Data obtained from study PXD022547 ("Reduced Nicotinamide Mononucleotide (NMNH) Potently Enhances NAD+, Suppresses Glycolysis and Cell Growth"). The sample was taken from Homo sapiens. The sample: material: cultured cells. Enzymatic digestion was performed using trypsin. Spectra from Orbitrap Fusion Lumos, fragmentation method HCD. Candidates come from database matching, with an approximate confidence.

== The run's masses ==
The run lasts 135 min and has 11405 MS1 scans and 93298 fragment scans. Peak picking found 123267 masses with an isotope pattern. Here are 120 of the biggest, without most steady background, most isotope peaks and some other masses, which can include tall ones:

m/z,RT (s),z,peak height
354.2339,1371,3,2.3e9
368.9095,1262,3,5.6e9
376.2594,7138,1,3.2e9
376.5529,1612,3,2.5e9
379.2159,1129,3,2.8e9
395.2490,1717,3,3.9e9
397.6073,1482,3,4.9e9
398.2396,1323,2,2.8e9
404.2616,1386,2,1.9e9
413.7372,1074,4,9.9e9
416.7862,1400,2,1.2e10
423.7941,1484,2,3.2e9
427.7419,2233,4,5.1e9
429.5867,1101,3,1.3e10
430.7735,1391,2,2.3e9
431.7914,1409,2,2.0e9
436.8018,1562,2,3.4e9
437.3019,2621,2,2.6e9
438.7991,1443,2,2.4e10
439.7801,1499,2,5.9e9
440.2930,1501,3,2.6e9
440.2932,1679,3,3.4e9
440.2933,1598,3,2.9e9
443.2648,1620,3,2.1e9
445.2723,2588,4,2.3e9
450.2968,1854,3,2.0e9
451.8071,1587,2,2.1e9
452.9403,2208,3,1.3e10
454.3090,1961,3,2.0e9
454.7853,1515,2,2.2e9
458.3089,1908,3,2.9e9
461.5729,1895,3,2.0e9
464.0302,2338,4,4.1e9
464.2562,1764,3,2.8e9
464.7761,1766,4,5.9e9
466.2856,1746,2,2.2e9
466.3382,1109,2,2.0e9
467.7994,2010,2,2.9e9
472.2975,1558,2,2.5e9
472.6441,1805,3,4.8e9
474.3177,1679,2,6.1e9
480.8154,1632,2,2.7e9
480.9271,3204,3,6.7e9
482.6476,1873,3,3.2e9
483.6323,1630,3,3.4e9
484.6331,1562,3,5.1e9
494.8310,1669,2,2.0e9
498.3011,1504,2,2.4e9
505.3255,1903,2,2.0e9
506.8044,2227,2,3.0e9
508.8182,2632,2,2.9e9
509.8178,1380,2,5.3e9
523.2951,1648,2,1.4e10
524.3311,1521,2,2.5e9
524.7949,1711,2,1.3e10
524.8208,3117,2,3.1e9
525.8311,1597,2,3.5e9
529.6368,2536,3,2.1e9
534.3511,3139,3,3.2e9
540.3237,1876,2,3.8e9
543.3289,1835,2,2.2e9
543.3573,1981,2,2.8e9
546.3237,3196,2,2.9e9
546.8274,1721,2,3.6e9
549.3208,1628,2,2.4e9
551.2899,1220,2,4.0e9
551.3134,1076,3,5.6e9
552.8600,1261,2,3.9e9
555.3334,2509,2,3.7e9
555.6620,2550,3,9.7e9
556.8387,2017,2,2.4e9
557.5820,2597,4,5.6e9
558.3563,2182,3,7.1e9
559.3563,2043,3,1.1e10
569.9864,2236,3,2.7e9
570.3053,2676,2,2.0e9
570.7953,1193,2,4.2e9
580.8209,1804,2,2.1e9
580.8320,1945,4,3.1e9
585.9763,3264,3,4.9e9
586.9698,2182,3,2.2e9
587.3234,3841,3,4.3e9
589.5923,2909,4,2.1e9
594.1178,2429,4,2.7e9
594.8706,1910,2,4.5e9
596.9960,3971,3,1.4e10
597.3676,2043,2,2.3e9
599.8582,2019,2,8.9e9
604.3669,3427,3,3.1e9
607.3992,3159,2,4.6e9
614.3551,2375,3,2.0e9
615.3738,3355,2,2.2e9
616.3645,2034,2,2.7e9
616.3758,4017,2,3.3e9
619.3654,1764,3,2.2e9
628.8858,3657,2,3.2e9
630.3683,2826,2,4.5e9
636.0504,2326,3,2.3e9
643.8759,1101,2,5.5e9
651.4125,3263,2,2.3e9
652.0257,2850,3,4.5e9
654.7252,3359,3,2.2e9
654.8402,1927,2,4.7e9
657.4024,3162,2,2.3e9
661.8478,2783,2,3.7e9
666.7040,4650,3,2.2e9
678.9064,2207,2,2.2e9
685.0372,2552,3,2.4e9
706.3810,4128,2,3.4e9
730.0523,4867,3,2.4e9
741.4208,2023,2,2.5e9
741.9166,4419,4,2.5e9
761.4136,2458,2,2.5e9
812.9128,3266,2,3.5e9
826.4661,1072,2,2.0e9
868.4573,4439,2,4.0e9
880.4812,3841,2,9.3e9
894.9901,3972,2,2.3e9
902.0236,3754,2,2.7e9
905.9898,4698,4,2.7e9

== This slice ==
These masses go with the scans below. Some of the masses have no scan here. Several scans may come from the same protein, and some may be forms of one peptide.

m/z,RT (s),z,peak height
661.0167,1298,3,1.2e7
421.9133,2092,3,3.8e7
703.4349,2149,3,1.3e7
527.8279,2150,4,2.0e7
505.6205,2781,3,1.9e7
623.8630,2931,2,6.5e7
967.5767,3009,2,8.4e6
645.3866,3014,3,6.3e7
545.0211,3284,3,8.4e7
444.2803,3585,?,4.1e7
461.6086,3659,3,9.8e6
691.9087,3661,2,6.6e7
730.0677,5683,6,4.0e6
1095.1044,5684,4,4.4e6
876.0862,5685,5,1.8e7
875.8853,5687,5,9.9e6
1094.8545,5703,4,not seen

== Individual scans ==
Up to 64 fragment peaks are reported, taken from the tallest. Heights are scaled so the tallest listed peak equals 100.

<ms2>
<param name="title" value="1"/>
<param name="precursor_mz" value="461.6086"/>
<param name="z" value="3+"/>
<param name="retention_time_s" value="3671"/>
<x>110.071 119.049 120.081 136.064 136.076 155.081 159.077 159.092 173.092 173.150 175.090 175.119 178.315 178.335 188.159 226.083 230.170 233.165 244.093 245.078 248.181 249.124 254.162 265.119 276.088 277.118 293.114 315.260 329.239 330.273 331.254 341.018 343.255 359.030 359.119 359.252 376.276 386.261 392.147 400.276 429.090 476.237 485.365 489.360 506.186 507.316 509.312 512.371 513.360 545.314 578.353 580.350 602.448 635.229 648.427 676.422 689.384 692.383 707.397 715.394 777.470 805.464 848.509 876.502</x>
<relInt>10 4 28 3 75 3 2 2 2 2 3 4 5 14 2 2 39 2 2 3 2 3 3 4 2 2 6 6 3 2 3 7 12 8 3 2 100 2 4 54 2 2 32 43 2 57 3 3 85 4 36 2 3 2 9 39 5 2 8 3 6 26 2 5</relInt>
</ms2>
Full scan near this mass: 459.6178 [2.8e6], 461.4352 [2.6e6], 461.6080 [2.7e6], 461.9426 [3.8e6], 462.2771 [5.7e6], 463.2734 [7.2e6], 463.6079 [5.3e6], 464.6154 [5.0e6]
Ion assignments: [(376.276, "y1 +K[+229.1629]"), (507.316, "y2 +M"), (254.162, "y2++"), (578.353, "y3 +A"), (707.397, "y4 +E"), (343.255, "b1 +[+229.1629]-L"), (400.276, "b2 +G"), (513.360, "b3 +I"), (676.422, "b4 +Y"), (805.464, "b5 +E"), (876.502, "b6 +A"), (359.252, "y1-NH3"), (689.384, "y4-H2O"), (315.260, "a1"), (485.365, "a3"), (648.427, "a4"), (777.470, "a5"), (848.509, "a6"), (265.119, "int. YE-CO"), (293.114, "int. YE"), (136.076, "imm(Y)"), (230.170, "intact tag")]
Sequence: [+229.1629]-LGIYEAMK[+229.1629], probability 99%
Protein: Desmoplakin (DSP, P15924)

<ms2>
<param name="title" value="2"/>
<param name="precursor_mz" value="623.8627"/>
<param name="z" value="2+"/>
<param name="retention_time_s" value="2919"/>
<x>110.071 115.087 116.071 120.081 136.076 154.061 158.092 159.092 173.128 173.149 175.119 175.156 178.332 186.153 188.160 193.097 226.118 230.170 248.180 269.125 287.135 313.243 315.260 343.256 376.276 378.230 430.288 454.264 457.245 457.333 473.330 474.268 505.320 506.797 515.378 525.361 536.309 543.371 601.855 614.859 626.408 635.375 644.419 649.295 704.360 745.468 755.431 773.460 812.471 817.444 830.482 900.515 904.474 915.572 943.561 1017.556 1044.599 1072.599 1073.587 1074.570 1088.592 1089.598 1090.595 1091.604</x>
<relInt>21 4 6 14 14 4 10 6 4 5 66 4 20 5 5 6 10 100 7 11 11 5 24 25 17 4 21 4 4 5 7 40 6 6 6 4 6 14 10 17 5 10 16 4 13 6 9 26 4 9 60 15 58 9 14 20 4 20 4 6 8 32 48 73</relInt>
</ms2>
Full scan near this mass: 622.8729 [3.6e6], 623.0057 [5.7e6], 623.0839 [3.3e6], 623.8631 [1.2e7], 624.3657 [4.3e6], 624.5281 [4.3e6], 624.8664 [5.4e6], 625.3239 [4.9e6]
Ion assignments: [(175.119, "y1 +R"), (474.268, "y4 +GIE"), (704.360, "y6 +TE"), (817.444, "y7 +I"), (904.474, "y8 +S"), (343.256, "b1 +[+229.1629]-I"), (430.288, "b2 +S"), (543.371, "b3 +I"), (644.419, "b4 +T"), (773.460, "b5 +E"), (830.482, "b6 +G"), (943.561, "b7 +I"), (158.092, "y1-NH3"), (287.135, "y2-NH3"), (457.245, "y4-NH3"), (525.361, "b3-H2O"), (626.408, "b4-H2O"), (812.471, "b6-H2O"), (315.260, "a1"), (515.378, "a3"), (745.468, "a5"), (915.572, "a7"), (614.859, "precursor-H2O++"), (230.170, "intact tag")]
Sequence: [+229.1629]-ISITEGIER, probability 99%
Protein: Desmoplakin (DSP, P15924)

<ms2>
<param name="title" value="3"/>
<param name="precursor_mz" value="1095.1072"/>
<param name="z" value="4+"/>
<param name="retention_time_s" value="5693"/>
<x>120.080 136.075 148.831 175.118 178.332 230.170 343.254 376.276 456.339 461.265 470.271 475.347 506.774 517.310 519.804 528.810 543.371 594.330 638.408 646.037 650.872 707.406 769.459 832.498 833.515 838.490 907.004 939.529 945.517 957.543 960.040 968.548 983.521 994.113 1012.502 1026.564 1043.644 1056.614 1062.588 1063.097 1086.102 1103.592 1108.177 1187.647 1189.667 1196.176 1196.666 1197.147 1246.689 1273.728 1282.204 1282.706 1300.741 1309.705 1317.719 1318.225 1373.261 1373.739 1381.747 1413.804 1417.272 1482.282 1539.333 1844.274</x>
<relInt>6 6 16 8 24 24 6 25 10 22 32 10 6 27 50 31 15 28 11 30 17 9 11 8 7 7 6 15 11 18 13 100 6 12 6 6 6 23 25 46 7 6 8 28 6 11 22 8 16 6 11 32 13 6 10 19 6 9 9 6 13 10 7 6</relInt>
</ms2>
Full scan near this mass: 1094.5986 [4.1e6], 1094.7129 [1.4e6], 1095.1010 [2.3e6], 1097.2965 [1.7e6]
Ion assignments: [(175.118, "y1 +R"), (517.310, "y5"), (968.548, "y15++"), (646.037, "y15+++"), (1196.176, "y20++"), (1246.689, "y21++ +T"), (1282.204, "y22++ +A"), (1317.719, "y23++ +A"), (1381.747, "y24++ +Q"), (1417.272, "y25++ +A"), (343.254, "b1 +[+229.1629]-L"), (456.339, "b2 +I"), (543.371, "b3 +S"), (769.459, "b5 +PE"), (957.543, "b7 +ST"), (1056.614, "b8 +V"), (1187.647, "b9 +M"), (1300.741, "b10 +L"), (1413.804, "b11 +L"), (707.406, "y11-H2O++"), (960.040, "y15-NH3++"), (1373.261, "y24-NH3++"), (838.490, "b6-H2O"), (939.529, "b7-H2O"), (1282.706, "b10-H2O"), (230.170, "intact tag"), (1318.225, "y23++ isotope")]
Sequence: [+229.1629]-LISPESTVMLLEAQAATGGIIDPHRNEK[+229.1629]LTVDSAIAR picked at isotope +2, probability 99%
Protein: Desmoplakin (DSP, P15924)

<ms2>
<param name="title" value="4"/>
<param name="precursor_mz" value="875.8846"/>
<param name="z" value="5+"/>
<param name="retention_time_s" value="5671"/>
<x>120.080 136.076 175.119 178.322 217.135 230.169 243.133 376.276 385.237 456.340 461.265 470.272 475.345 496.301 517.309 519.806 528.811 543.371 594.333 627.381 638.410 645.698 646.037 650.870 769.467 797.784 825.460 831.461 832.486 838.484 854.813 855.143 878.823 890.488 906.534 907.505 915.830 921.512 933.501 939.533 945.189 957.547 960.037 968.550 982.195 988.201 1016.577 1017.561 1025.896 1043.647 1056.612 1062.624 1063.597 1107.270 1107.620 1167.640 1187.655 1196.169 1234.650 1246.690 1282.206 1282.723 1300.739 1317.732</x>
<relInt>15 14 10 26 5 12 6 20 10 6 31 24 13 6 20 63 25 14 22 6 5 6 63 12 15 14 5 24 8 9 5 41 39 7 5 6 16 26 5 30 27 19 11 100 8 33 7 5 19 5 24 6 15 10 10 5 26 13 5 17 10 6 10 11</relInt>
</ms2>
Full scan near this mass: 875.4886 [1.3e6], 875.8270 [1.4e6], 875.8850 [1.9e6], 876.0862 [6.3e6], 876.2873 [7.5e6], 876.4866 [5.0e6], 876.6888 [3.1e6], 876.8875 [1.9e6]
Ion assignments: [(175.119, "y1 +R"), (517.309, "y5"), (968.550, "y15++"), (646.037, "y15+++"), (1196.169, "y20++"), (797.784, "y20+++"), (1246.690, "y21++ +T"), (831.461, "y21+++"), (1282.206, "y22++ +A"), (855.143, "y22+++"), (1317.732, "y23++ +A"), (878.823, "y23+++"), (921.512, "y24+++ +Q"), (945.189, "y25+++ +A"), (988.201, "y26+++ +E"), (1025.896, "y27+++ +L"), (1063.597, "y28+++ +L"), (1107.270, "y29+++ +M"), (456.340, "b2 +[+229.1629]-LI"), (543.371, "b3 +S"), (769.467, "b5 +PE"), (957.547, "b7 +ST"), (1056.612, "b8 +V"), (1187.655, "b9 +M"), (1300.739, "b10 +L"), (982.195, "b26+++"), (960.037, "y15-NH3++"), (1017.561, "y16-NH3++"), (838.484, "b6-H2O"), (939.533, "b7-H2O"), (1282.723, "b10-H2O"), (243.133, "int. LE"), (230.169, "intact tag")]
Sequence: [+229.1629]-LISPESTVMLLEAQAATGGIIDPHRNEK[+229.1629]LTVDSAIAR, probability 99%
Protein: Desmoplakin (DSP, P15924)

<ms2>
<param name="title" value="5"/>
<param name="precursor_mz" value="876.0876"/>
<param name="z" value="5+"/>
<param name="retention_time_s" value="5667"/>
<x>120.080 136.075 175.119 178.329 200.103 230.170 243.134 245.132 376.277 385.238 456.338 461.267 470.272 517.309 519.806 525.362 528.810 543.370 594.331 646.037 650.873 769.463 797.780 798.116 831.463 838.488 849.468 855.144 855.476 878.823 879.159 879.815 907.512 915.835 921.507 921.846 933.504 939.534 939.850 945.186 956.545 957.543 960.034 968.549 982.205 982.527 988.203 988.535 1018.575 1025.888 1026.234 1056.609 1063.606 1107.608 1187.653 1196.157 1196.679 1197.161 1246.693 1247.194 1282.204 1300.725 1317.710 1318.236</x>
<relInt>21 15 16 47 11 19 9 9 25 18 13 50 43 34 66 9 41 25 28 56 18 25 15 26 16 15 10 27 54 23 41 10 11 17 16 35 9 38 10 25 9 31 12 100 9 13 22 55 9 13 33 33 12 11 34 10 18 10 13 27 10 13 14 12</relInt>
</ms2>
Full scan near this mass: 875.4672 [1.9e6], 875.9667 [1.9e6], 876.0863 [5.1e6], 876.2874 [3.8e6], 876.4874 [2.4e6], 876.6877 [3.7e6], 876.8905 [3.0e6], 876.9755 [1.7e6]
Ion assignments: [(175.119, "y1 +R"), (517.309, "y5"), (968.549, "y15++"), (646.037, "y15+++"), (1196.157, "y20++"), (797.780, "y20+++"), (1246.693, "y21++ +T"), (831.463, "y21+++"), (1282.204, "y22++ +A"), (855.144, "y22+++"), (878.823, "y23+++ +A"), (921.507, "y24+++ +Q"), (945.186, "y25+++ +A"), (988.203, "y26+++ +E"), (1025.888, "y27+++ +L"), (456.338, "b2 +[+229.1629]-LI"), (543.370, "b3 +S"), (769.463, "b5 +PE"), (957.543, "b7 +ST"), (1056.609, "b8 +V"), (1187.653, "b9 +M"), (1300.725, "b10 +L"), (982.205, "b26+++"), (960.034, "y15-NH3++"), (525.362, "b3-H2O"), (838.488, "b6-H2O"), (939.534, "b7-H2O"), (200.103, "int. AQ"), (243.134, "int. LE"), (245.132, "int. ML"), (230.170, "intact tag"), (798.116, "y20+++ isotope"), (855.476, "y22+++ isotope"), (879.159, "y23+++ isotope"), (921.846, "y24+++ isotope"), (988.535, "y26+++ isotope"), (1247.194, "y21++ isotope")]
Sequence: [+229.1629]-LISPESTVMLLEAQAATGGIIDPHRNEK[+229.1629]LTVDSAIAR picked at isotope +1, probability 99%
Protein: Desmoplakin (DSP, P15924)

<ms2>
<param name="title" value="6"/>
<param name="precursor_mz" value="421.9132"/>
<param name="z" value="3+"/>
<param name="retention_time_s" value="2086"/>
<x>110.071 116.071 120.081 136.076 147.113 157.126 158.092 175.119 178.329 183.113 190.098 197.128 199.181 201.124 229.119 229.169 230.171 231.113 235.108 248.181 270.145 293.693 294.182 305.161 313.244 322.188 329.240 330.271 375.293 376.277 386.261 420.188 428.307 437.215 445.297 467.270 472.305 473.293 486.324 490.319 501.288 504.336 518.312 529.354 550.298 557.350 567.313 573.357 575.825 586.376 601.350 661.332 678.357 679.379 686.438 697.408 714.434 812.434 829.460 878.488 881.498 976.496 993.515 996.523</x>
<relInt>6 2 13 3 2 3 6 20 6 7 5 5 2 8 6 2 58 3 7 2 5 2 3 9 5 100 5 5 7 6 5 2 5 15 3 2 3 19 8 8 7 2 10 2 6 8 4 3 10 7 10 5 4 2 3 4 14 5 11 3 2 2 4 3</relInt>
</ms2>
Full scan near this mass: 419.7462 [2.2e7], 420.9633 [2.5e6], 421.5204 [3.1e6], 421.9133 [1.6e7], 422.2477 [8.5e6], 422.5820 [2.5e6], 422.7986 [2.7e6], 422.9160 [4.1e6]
Ion assignments: [(175.119, "y1 +R"), (322.188, "y2 +F"), (437.215, "y3 +D"), (550.298, "y4 +I"), (678.357, "y5 +Q"), (518.312, "y6++ +K[+229.1629]"), (575.825, "y7++ +D"), (229.119, "b2 +ID"), (586.376, "b3 +K[+229.1629]"), (293.693, "b3++"), (714.434, "b4 +Q"), (158.092, "y1-NH3"), (305.161, "y2-NH3"), (420.188, "y3-NH3"), (661.332, "y5-NH3"), (567.313, "y7-NH3++"), (697.408, "b4-NH3"), (201.124, "a2"), (686.438, "a4"), (445.297, "int. DK[+229.1629]-CO"), (473.293, "int. DK[+229.1629]"), (486.324, "int. K[+229.1629]Q"), (601.350, "int. DK[+229.1629]Q"), (120.081, "imm(F)"), (230.171, "intact tag")]
Sequence: IDK[+229.1629]QIDFR, probability 99%
Protein: Desmoplakin (DSP, P15924)

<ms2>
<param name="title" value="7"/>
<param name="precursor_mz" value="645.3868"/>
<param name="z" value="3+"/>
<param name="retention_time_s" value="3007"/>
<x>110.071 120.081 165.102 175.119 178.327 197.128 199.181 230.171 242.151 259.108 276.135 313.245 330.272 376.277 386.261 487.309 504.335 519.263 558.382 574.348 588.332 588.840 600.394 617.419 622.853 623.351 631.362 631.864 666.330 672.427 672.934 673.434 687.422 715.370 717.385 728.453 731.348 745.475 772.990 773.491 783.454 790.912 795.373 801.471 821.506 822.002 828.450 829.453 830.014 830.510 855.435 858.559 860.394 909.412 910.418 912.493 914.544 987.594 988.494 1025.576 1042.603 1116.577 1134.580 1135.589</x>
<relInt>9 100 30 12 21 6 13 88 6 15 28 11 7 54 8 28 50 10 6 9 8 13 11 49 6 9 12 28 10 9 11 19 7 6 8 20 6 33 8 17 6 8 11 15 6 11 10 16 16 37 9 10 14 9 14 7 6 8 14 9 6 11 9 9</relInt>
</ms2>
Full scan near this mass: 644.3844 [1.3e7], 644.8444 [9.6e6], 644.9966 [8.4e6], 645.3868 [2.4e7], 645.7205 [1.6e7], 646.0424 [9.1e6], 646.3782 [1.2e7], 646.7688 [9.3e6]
Ion assignments: [(376.277, "y1 +K[+229.1629]"), (504.335, "y2 +Q"), (617.419, "y3 +L"), (745.475, "y4 +Q"), (858.559, "y5 +L"), (987.594, "y6 +E"), (672.934, "y7++ +K[+229.1629]"), (772.990, "y9++ +SL"), (830.014, "y10++ +N"), (276.135, "b2 +FQ"), (487.309, "y2-NH3"), (600.394, "y3-NH3"), (728.453, "y4-NH3"), (821.506, "y10-NH3++"), (259.108, "b2-NH3"), (242.151, "int. LQ"), (558.382, "int. SLK[+229.1629]"), (672.427, "int. NSLK[+229.1629]"), (687.422, "int. SLK[+229.1629]E"), (120.081, "imm(F)"), (230.171, "intact tag"), (822.002, "y10-NH3++ isotope")]
Sequence: FQNSLK[+229.1629]ELQLQK[+229.1629], probability 99%
Protein: Desmoplakin (DSP, P15924)

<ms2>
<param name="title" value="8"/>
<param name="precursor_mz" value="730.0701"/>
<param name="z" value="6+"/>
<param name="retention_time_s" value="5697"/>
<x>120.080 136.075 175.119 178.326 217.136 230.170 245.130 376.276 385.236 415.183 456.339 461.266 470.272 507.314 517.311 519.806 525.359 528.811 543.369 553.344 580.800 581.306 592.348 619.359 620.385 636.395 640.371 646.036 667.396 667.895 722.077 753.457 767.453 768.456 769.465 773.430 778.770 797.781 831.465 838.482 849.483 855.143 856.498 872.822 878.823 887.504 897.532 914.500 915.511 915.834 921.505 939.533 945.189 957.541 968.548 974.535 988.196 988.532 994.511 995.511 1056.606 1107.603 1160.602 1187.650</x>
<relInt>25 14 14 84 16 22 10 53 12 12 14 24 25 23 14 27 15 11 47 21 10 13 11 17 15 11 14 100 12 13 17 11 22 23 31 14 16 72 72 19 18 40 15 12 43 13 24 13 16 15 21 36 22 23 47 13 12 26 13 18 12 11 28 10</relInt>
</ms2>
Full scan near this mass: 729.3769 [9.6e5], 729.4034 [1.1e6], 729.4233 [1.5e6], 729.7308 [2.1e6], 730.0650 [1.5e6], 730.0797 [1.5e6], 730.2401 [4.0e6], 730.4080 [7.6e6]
Same neutral mass as scan 4, at another charge and at about the same time. Shared peaks include scan 4's y15+++, y20+++, y21+++, y22+++, y23+++, y24+++, y25+++ and y26+++.
Ion assignments: [(175.119, "y1 +R"), (517.311, "y5"), (968.548, "y15++"), (646.036, "y15+++"), (722.077, "y17+++ +ID"), (778.770, "y19+++ +GI"), (797.781, "y20+++ +G"), (831.465, "y21+++ +T"), (855.143, "y22+++ +A"), (878.823, "y23+++ +A"), (921.505, "y24+++ +Q"), (945.189, "y25+++ +A"), (988.196, "y26+++ +E"), (456.339, "b2 +[+229.1629]-LI"), (543.369, "b3 +S"), (769.465, "b5 +PE"), (856.498, "b6 +S"), (957.541, "b7 +T"), (1056.606, "b8 +V"), (1187.650, "b9 +M"), (525.359, "b3-H2O"), (838.482, "b6-H2O"), (939.533, "b7-H2O"), (217.136, "int. ML-CO"), (245.130, "int. ML"), (415.183, "int. PEST"), (230.170, "intact tag"), (988.532, "y26+++ isotope")]
Sequence: [+229.1629]-LISPESTVMLLEAQAATGGIIDPHRNEK[+229.1629]LTVDSAIAR, probability 99%
Protein: Desmoplakin (DSP, P15924)

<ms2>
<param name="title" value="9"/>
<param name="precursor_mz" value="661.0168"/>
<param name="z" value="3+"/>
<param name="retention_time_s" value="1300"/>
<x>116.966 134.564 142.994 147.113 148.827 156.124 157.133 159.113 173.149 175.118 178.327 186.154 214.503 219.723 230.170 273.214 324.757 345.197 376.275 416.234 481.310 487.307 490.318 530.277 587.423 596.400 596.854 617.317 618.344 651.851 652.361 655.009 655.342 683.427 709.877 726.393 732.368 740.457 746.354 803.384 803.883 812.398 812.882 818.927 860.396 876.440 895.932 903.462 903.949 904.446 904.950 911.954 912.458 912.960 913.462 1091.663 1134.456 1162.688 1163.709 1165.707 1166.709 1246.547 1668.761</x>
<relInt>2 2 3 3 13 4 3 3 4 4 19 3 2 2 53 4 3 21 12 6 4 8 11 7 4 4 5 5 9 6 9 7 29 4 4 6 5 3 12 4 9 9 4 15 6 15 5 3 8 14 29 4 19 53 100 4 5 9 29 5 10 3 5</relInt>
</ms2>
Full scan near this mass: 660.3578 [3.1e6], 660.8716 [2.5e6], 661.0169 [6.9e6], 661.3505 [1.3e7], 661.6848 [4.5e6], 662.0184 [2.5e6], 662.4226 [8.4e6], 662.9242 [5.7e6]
Ion assignments: [(376.275, "y1 +K[+229.1629]"), (490.318, "y2 +N"), (481.310, "y4++ +NK[+229.1629]"), (618.344, "y6++ +NC[+57.0215]"), (726.393, "y8++ +SE"), (818.927, "y10++ +AN"), (345.197, "b1 +[+229.1629]-D"), (416.234, "b2 +A"), (530.277, "b3 +N"), (617.317, "b4 +S"), (746.354, "b5 +E"), (860.396, "b6 +N"), (1134.456, "b8 +C[+57.0215]N"), (803.384, "b10++ +K[+229.1629]N"), (655.009, "precursor-H2O+++"), (655.342, "precursor-NH3+++"), (230.170, "intact tag")]
Sequence: [+229.1629]-DANSENC[+57.0215]NK[+229.1629]NK[+229.1629], probability 99%
Protein: Desmoplakin (DSP, P15924)

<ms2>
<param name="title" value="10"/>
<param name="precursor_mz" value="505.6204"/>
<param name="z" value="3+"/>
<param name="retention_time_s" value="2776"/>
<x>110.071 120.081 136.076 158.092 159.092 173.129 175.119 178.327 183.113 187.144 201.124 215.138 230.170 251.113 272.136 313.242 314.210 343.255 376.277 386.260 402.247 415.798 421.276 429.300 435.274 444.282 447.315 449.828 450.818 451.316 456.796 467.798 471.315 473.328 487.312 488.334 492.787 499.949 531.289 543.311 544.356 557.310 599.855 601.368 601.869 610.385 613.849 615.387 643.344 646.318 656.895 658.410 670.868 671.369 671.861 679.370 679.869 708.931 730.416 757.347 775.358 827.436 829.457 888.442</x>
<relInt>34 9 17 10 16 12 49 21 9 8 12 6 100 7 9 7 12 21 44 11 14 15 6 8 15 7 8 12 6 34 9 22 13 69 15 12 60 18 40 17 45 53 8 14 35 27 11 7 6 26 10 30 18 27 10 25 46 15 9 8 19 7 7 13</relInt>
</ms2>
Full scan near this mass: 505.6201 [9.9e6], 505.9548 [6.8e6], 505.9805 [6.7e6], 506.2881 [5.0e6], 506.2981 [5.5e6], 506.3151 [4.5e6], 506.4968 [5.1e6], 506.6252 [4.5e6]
Ion assignments: [(175.119, "y1 +R"), (402.247, "y3 +LN"), (531.289, "y4 +E"), (646.318, "y5 +D"), (775.358, "y6 +E"), (888.442, "y7 +L"), (343.255, "b1 +[+229.1629]-L"), (471.315, "b2 +Q"), (314.210, "b3++ +R"), (435.274, "b5++ +LE"), (492.787, "b6++ +D"), (557.310, "b7++ +E"), (613.849, "b8++ +L"), (670.868, "b9++ +N"), (158.092, "y1-NH3"), (272.136, "y2-NH3"), (757.347, "y6-H2O"), (610.385, "b3-NH3"), (499.949, "precursor-NH3+++"), (230.170, "intact tag"), (671.369, "b9++ isotope")]
Sequence: [+229.1629]-LQRLEDELNR, probability 99%
Protein: Desmoplakin (DSP, P15924)

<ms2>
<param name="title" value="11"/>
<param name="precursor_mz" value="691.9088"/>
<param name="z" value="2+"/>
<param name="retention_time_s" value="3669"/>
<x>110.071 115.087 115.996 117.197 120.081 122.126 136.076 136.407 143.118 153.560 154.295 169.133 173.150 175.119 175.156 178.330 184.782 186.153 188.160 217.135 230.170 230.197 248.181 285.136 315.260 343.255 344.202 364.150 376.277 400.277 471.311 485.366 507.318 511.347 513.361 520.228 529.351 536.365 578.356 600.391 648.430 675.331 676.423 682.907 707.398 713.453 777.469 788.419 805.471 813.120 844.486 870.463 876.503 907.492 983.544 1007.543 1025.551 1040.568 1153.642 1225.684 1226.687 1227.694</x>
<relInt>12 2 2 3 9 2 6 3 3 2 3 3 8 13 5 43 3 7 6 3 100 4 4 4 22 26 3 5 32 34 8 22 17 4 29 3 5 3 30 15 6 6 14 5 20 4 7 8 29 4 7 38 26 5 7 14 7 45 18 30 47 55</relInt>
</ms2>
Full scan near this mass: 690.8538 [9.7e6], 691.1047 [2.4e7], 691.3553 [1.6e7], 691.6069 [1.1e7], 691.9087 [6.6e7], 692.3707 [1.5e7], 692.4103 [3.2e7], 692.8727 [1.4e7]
Same neutral mass as scan 1, in a different charge state and at about the same time. Shared peaks include scan 1's b3, b4, b5, b6, y1, y2, y3 and y4.
Ion assignments: [(376.277, "y1 +K[+229.1629]"), (507.318, "y2 +M"), (578.356, "y3 +A"), (707.398, "y4 +E"), (870.463, "y5 +Y"), (983.544, "y6 +I"), (1040.568, "y7 +G"), (343.255, "b1 +[+229.1629]-L"), (400.277, "b2 +G"), (513.361, "b3 +I"), (676.423, "b4 +Y"), (805.471, "b5 +E"), (876.503, "b6 +A"), (1007.543, "b7 +M"), (315.260, "a1"), (485.366, "a3"), (648.430, "a4"), (777.469, "a5"), (682.907, "precursor-H2O++"), (364.150, "int. YEA"), (136.076, "imm(Y)"), (230.170, "intact tag")]
Sequence: [+229.1629]-LGIYEAMK[+229.1629], probability 99%
Protein: Desmoplakin (DSP, P15924)

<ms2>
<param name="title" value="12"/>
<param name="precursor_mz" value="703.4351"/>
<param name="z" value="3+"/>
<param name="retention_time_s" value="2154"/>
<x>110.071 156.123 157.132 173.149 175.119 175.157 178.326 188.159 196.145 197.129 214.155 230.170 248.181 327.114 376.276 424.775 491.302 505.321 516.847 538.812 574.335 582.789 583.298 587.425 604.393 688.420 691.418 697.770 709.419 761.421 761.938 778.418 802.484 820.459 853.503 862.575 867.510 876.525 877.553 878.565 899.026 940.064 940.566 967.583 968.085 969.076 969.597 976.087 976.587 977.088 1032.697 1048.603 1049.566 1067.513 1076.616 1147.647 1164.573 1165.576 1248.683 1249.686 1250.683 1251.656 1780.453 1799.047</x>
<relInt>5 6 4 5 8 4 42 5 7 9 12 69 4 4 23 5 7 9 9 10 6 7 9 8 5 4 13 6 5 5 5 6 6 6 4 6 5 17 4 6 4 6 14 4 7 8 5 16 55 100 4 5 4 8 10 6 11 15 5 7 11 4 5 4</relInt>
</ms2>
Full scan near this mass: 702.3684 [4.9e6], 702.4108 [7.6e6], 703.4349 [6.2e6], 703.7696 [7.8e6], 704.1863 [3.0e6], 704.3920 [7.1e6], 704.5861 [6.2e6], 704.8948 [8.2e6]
Ion assignments: [(376.276, "y1 +K[+229.1629]"), (505.321, "y2 +E"), (862.575, "y3 +K[+229.1629]"), (1032.697, "y5 +AV"), (516.847, "y5++"), (587.425, "b1 +[+229.1629]-K[+229.1629]"), (876.525, "b4 +MSA"), (1076.616, "b6 +AE"), (538.812, "b6++"), (1147.647, "b7 +A"), (574.335, "b7++"), (802.484, "b9++ +VK[+229.1629]"), (697.770, "precursor-NH3+++"), (230.170, "intact tag")]
Sequence: [+229.1629]-K[+229.1629]MSAAEAVK[+229.1629]EK[+229.1629], probability 99%
Protein: Desmoplakin (DSP, P15924)

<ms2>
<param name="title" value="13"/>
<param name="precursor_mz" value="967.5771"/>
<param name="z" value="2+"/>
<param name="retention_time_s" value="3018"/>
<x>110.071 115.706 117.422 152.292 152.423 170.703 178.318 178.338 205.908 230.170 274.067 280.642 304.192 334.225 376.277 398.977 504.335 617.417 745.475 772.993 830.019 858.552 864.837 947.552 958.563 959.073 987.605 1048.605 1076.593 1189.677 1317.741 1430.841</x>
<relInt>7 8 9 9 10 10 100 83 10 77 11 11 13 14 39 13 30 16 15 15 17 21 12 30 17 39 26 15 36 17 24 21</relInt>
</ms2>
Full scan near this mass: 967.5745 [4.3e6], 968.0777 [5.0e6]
The same neutral mass as scan 7, at another charge and at about the same time. The peaks in common include scan 7's y1, y2, y3, y4, y5, y6, y9++ and y10++.
Ion assignments: [(376.277, "y1 +K[+229.1629]"), (504.335, "y2 +Q"), (617.417, "y3 +L"), (745.475, "y4 +Q"), (858.552, "y5 +L"), (987.605, "y6 +E"), (772.993, "y9++ +SLK[+229.1629]"), (830.019, "y10++ +N"), (947.552, "b6"), (1076.593, "b7 +E"), (1189.677, "b8 +L"), (1317.741, "b9 +Q"), (1048.605, "a7"), (958.563, "precursor-H2O++"), (959.073, "precursor-NH3++"), (230.170, "intact tag")]
Sequence: FQNSLK[+229.1629]ELQLQK[+229.1629], probability 99%
Protein: Desmoplakin (DSP, P15924)

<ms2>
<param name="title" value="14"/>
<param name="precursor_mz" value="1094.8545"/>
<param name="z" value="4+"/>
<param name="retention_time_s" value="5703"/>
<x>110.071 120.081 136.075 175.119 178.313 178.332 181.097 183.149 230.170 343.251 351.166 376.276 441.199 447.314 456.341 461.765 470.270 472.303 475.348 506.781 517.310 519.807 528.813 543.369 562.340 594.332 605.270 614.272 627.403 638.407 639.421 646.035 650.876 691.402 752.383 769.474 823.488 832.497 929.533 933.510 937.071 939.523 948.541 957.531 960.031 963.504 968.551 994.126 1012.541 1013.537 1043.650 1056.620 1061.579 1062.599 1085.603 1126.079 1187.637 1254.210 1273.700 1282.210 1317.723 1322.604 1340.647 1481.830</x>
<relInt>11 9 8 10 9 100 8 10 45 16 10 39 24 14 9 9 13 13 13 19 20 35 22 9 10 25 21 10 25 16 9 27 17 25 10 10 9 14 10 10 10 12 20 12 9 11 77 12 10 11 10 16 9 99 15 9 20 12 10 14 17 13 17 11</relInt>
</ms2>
Ion assignments: [(175.119, "y1 +R"), (517.310, "y5"), (968.551, "y15++"), (646.035, "y15+++"), (1282.210, "y22++"), (1317.723, "y23++ +A"), (343.251, "b1 +[+229.1629]-L"), (456.341, "b2 +I"), (543.369, "b3 +S"), (769.474, "b5 +PE"), (957.531, "b7 +ST"), (1056.620, "b8 +V"), (1187.637, "b9 +M"), (960.031, "y15-NH3++"), (1273.700, "y22-NH3++"), (939.523, "b7-H2O"), (110.071, "imm(H)"), (230.170, "intact tag")]
Sequence: [+229.1629]-LISPESTVMLLEAQAATGGIIDPHRNEK[+229.1629]LTVDSAIAR picked at isotope +1, probability 85%
Protein: Desmoplakin (DSP, P15924)

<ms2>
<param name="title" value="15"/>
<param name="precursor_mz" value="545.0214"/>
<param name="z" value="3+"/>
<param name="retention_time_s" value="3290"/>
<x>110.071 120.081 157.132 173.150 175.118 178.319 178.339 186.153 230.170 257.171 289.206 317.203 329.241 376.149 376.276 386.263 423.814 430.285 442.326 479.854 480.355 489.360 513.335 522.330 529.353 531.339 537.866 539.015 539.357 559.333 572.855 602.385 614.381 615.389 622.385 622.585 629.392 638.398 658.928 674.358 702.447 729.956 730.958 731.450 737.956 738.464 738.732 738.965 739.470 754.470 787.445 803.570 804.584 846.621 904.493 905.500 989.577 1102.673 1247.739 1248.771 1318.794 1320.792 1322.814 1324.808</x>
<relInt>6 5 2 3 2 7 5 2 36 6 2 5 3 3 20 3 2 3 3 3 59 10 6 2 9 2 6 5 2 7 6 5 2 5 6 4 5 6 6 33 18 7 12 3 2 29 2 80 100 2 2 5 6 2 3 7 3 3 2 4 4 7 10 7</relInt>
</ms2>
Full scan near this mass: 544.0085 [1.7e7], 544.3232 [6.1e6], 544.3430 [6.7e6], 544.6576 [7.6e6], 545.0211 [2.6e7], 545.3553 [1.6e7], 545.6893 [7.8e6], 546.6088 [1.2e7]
Ion assignments: [(376.276, "y1 +K[+229.1629]"), (489.360, "y2 +L"), (846.621, "y3 +K[+229.1629]"), (423.814, "y3++"), (480.355, "y4++ +L"), (537.866, "y5++ +D"), (602.385, "y6++ +E"), (658.928, "y7++ +L"), (317.203, "b1 +[+229.1629]-S"), (430.285, "b2 +L"), (559.333, "b3 +E"), (674.358, "b4 +D"), (787.445, "b5 +L"), (572.855, "b6++ +K[+229.1629]"), (629.392, "b7++ +L"), (529.353, "y5-NH3++"), (289.206, "a1"), (531.339, "a3"), (539.015, "precursor-H2O+++"), (539.357, "precursor-NH3+++"), (230.170, "intact tag")]
Sequence: [+229.1629]-SLEDLK[+229.1629]LK[+229.1629], probability 95%
Protein: Desmoplakin (DSP, P15924) (or a close relative)

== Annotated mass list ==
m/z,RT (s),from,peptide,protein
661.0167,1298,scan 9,[+229.1629]-DANSENC[+57.0215]NK[+229.1629]NK[+229.1629],DSP
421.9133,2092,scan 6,IDK[+229.1629]QIDFR,DSP
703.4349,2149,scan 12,[+229.1629]-K[+229.1629]MSAAEAVK[+229.1629]EK[+229.1629],DSP
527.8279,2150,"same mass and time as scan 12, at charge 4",[+229.1629]-K[+229.1629]MSAAEAVK[+229.1629]EK[+229.1629],DSP
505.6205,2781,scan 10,[+229.1629]-LQRLEDELNR,DSP
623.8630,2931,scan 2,[+229.1629]-ISITEGIER,DSP
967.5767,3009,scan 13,FQNSLK[+229.1629]ELQLQK[+229.1629],DSP
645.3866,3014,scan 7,FQNSLK[+229.1629]ELQLQK[+229.1629],DSP
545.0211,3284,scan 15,[+229.1629]-SLEDLK[+229.1629]LK[+229.1629],DSP (or a close relative)
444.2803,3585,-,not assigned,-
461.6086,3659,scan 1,[+229.1629]-LGIYEAMK[+229.1629],DSP
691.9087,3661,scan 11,[+229.1629]-LGIYEAMK[+229.1629],DSP
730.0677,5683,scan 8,[+229.1629]-LISPESTVMLLEAQAATGGIIDPHRNEK[+229.1629]LTVDSAIAR,DSP
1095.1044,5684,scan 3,[+229.1629]-LISPESTVMLLEAQAATGGIIDPHRNEK[+229.1629]LTVDSAIAR picked at isotope +2,DSP
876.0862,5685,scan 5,[+229.1629]-LISPESTVMLLEAQAATGGIIDPHRNEK[+229.1629]LTVDSAIAR picked at isotope +1,DSP
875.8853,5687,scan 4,[+229.1629]-LISPESTVMLLEAQAATGGIIDPHRNEK[+229.1629]LTVDSAIAR,DSP
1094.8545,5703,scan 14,[+229.1629]-LISPESTVMLLEAQAATGGIIDPHRNEK[+229.1629]LTVDSAIAR picked at isotope +1,DSP

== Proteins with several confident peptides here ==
- Scans 1, 2, 3, 4, 5, 6, 7, 8, 9, 10, 11, 12, 13, 14 and 15: 9 peptides of Desmoplakin (DSP, P15924). These scans cover residues 870-877, 1023-1030, 1046-1056, 1559-1570, 1829-1838, 2039-2075, 2272-2279, 2631-2639 and 2706-2716 of its 2871 residues. 1 of the peptides could also come from a close relative.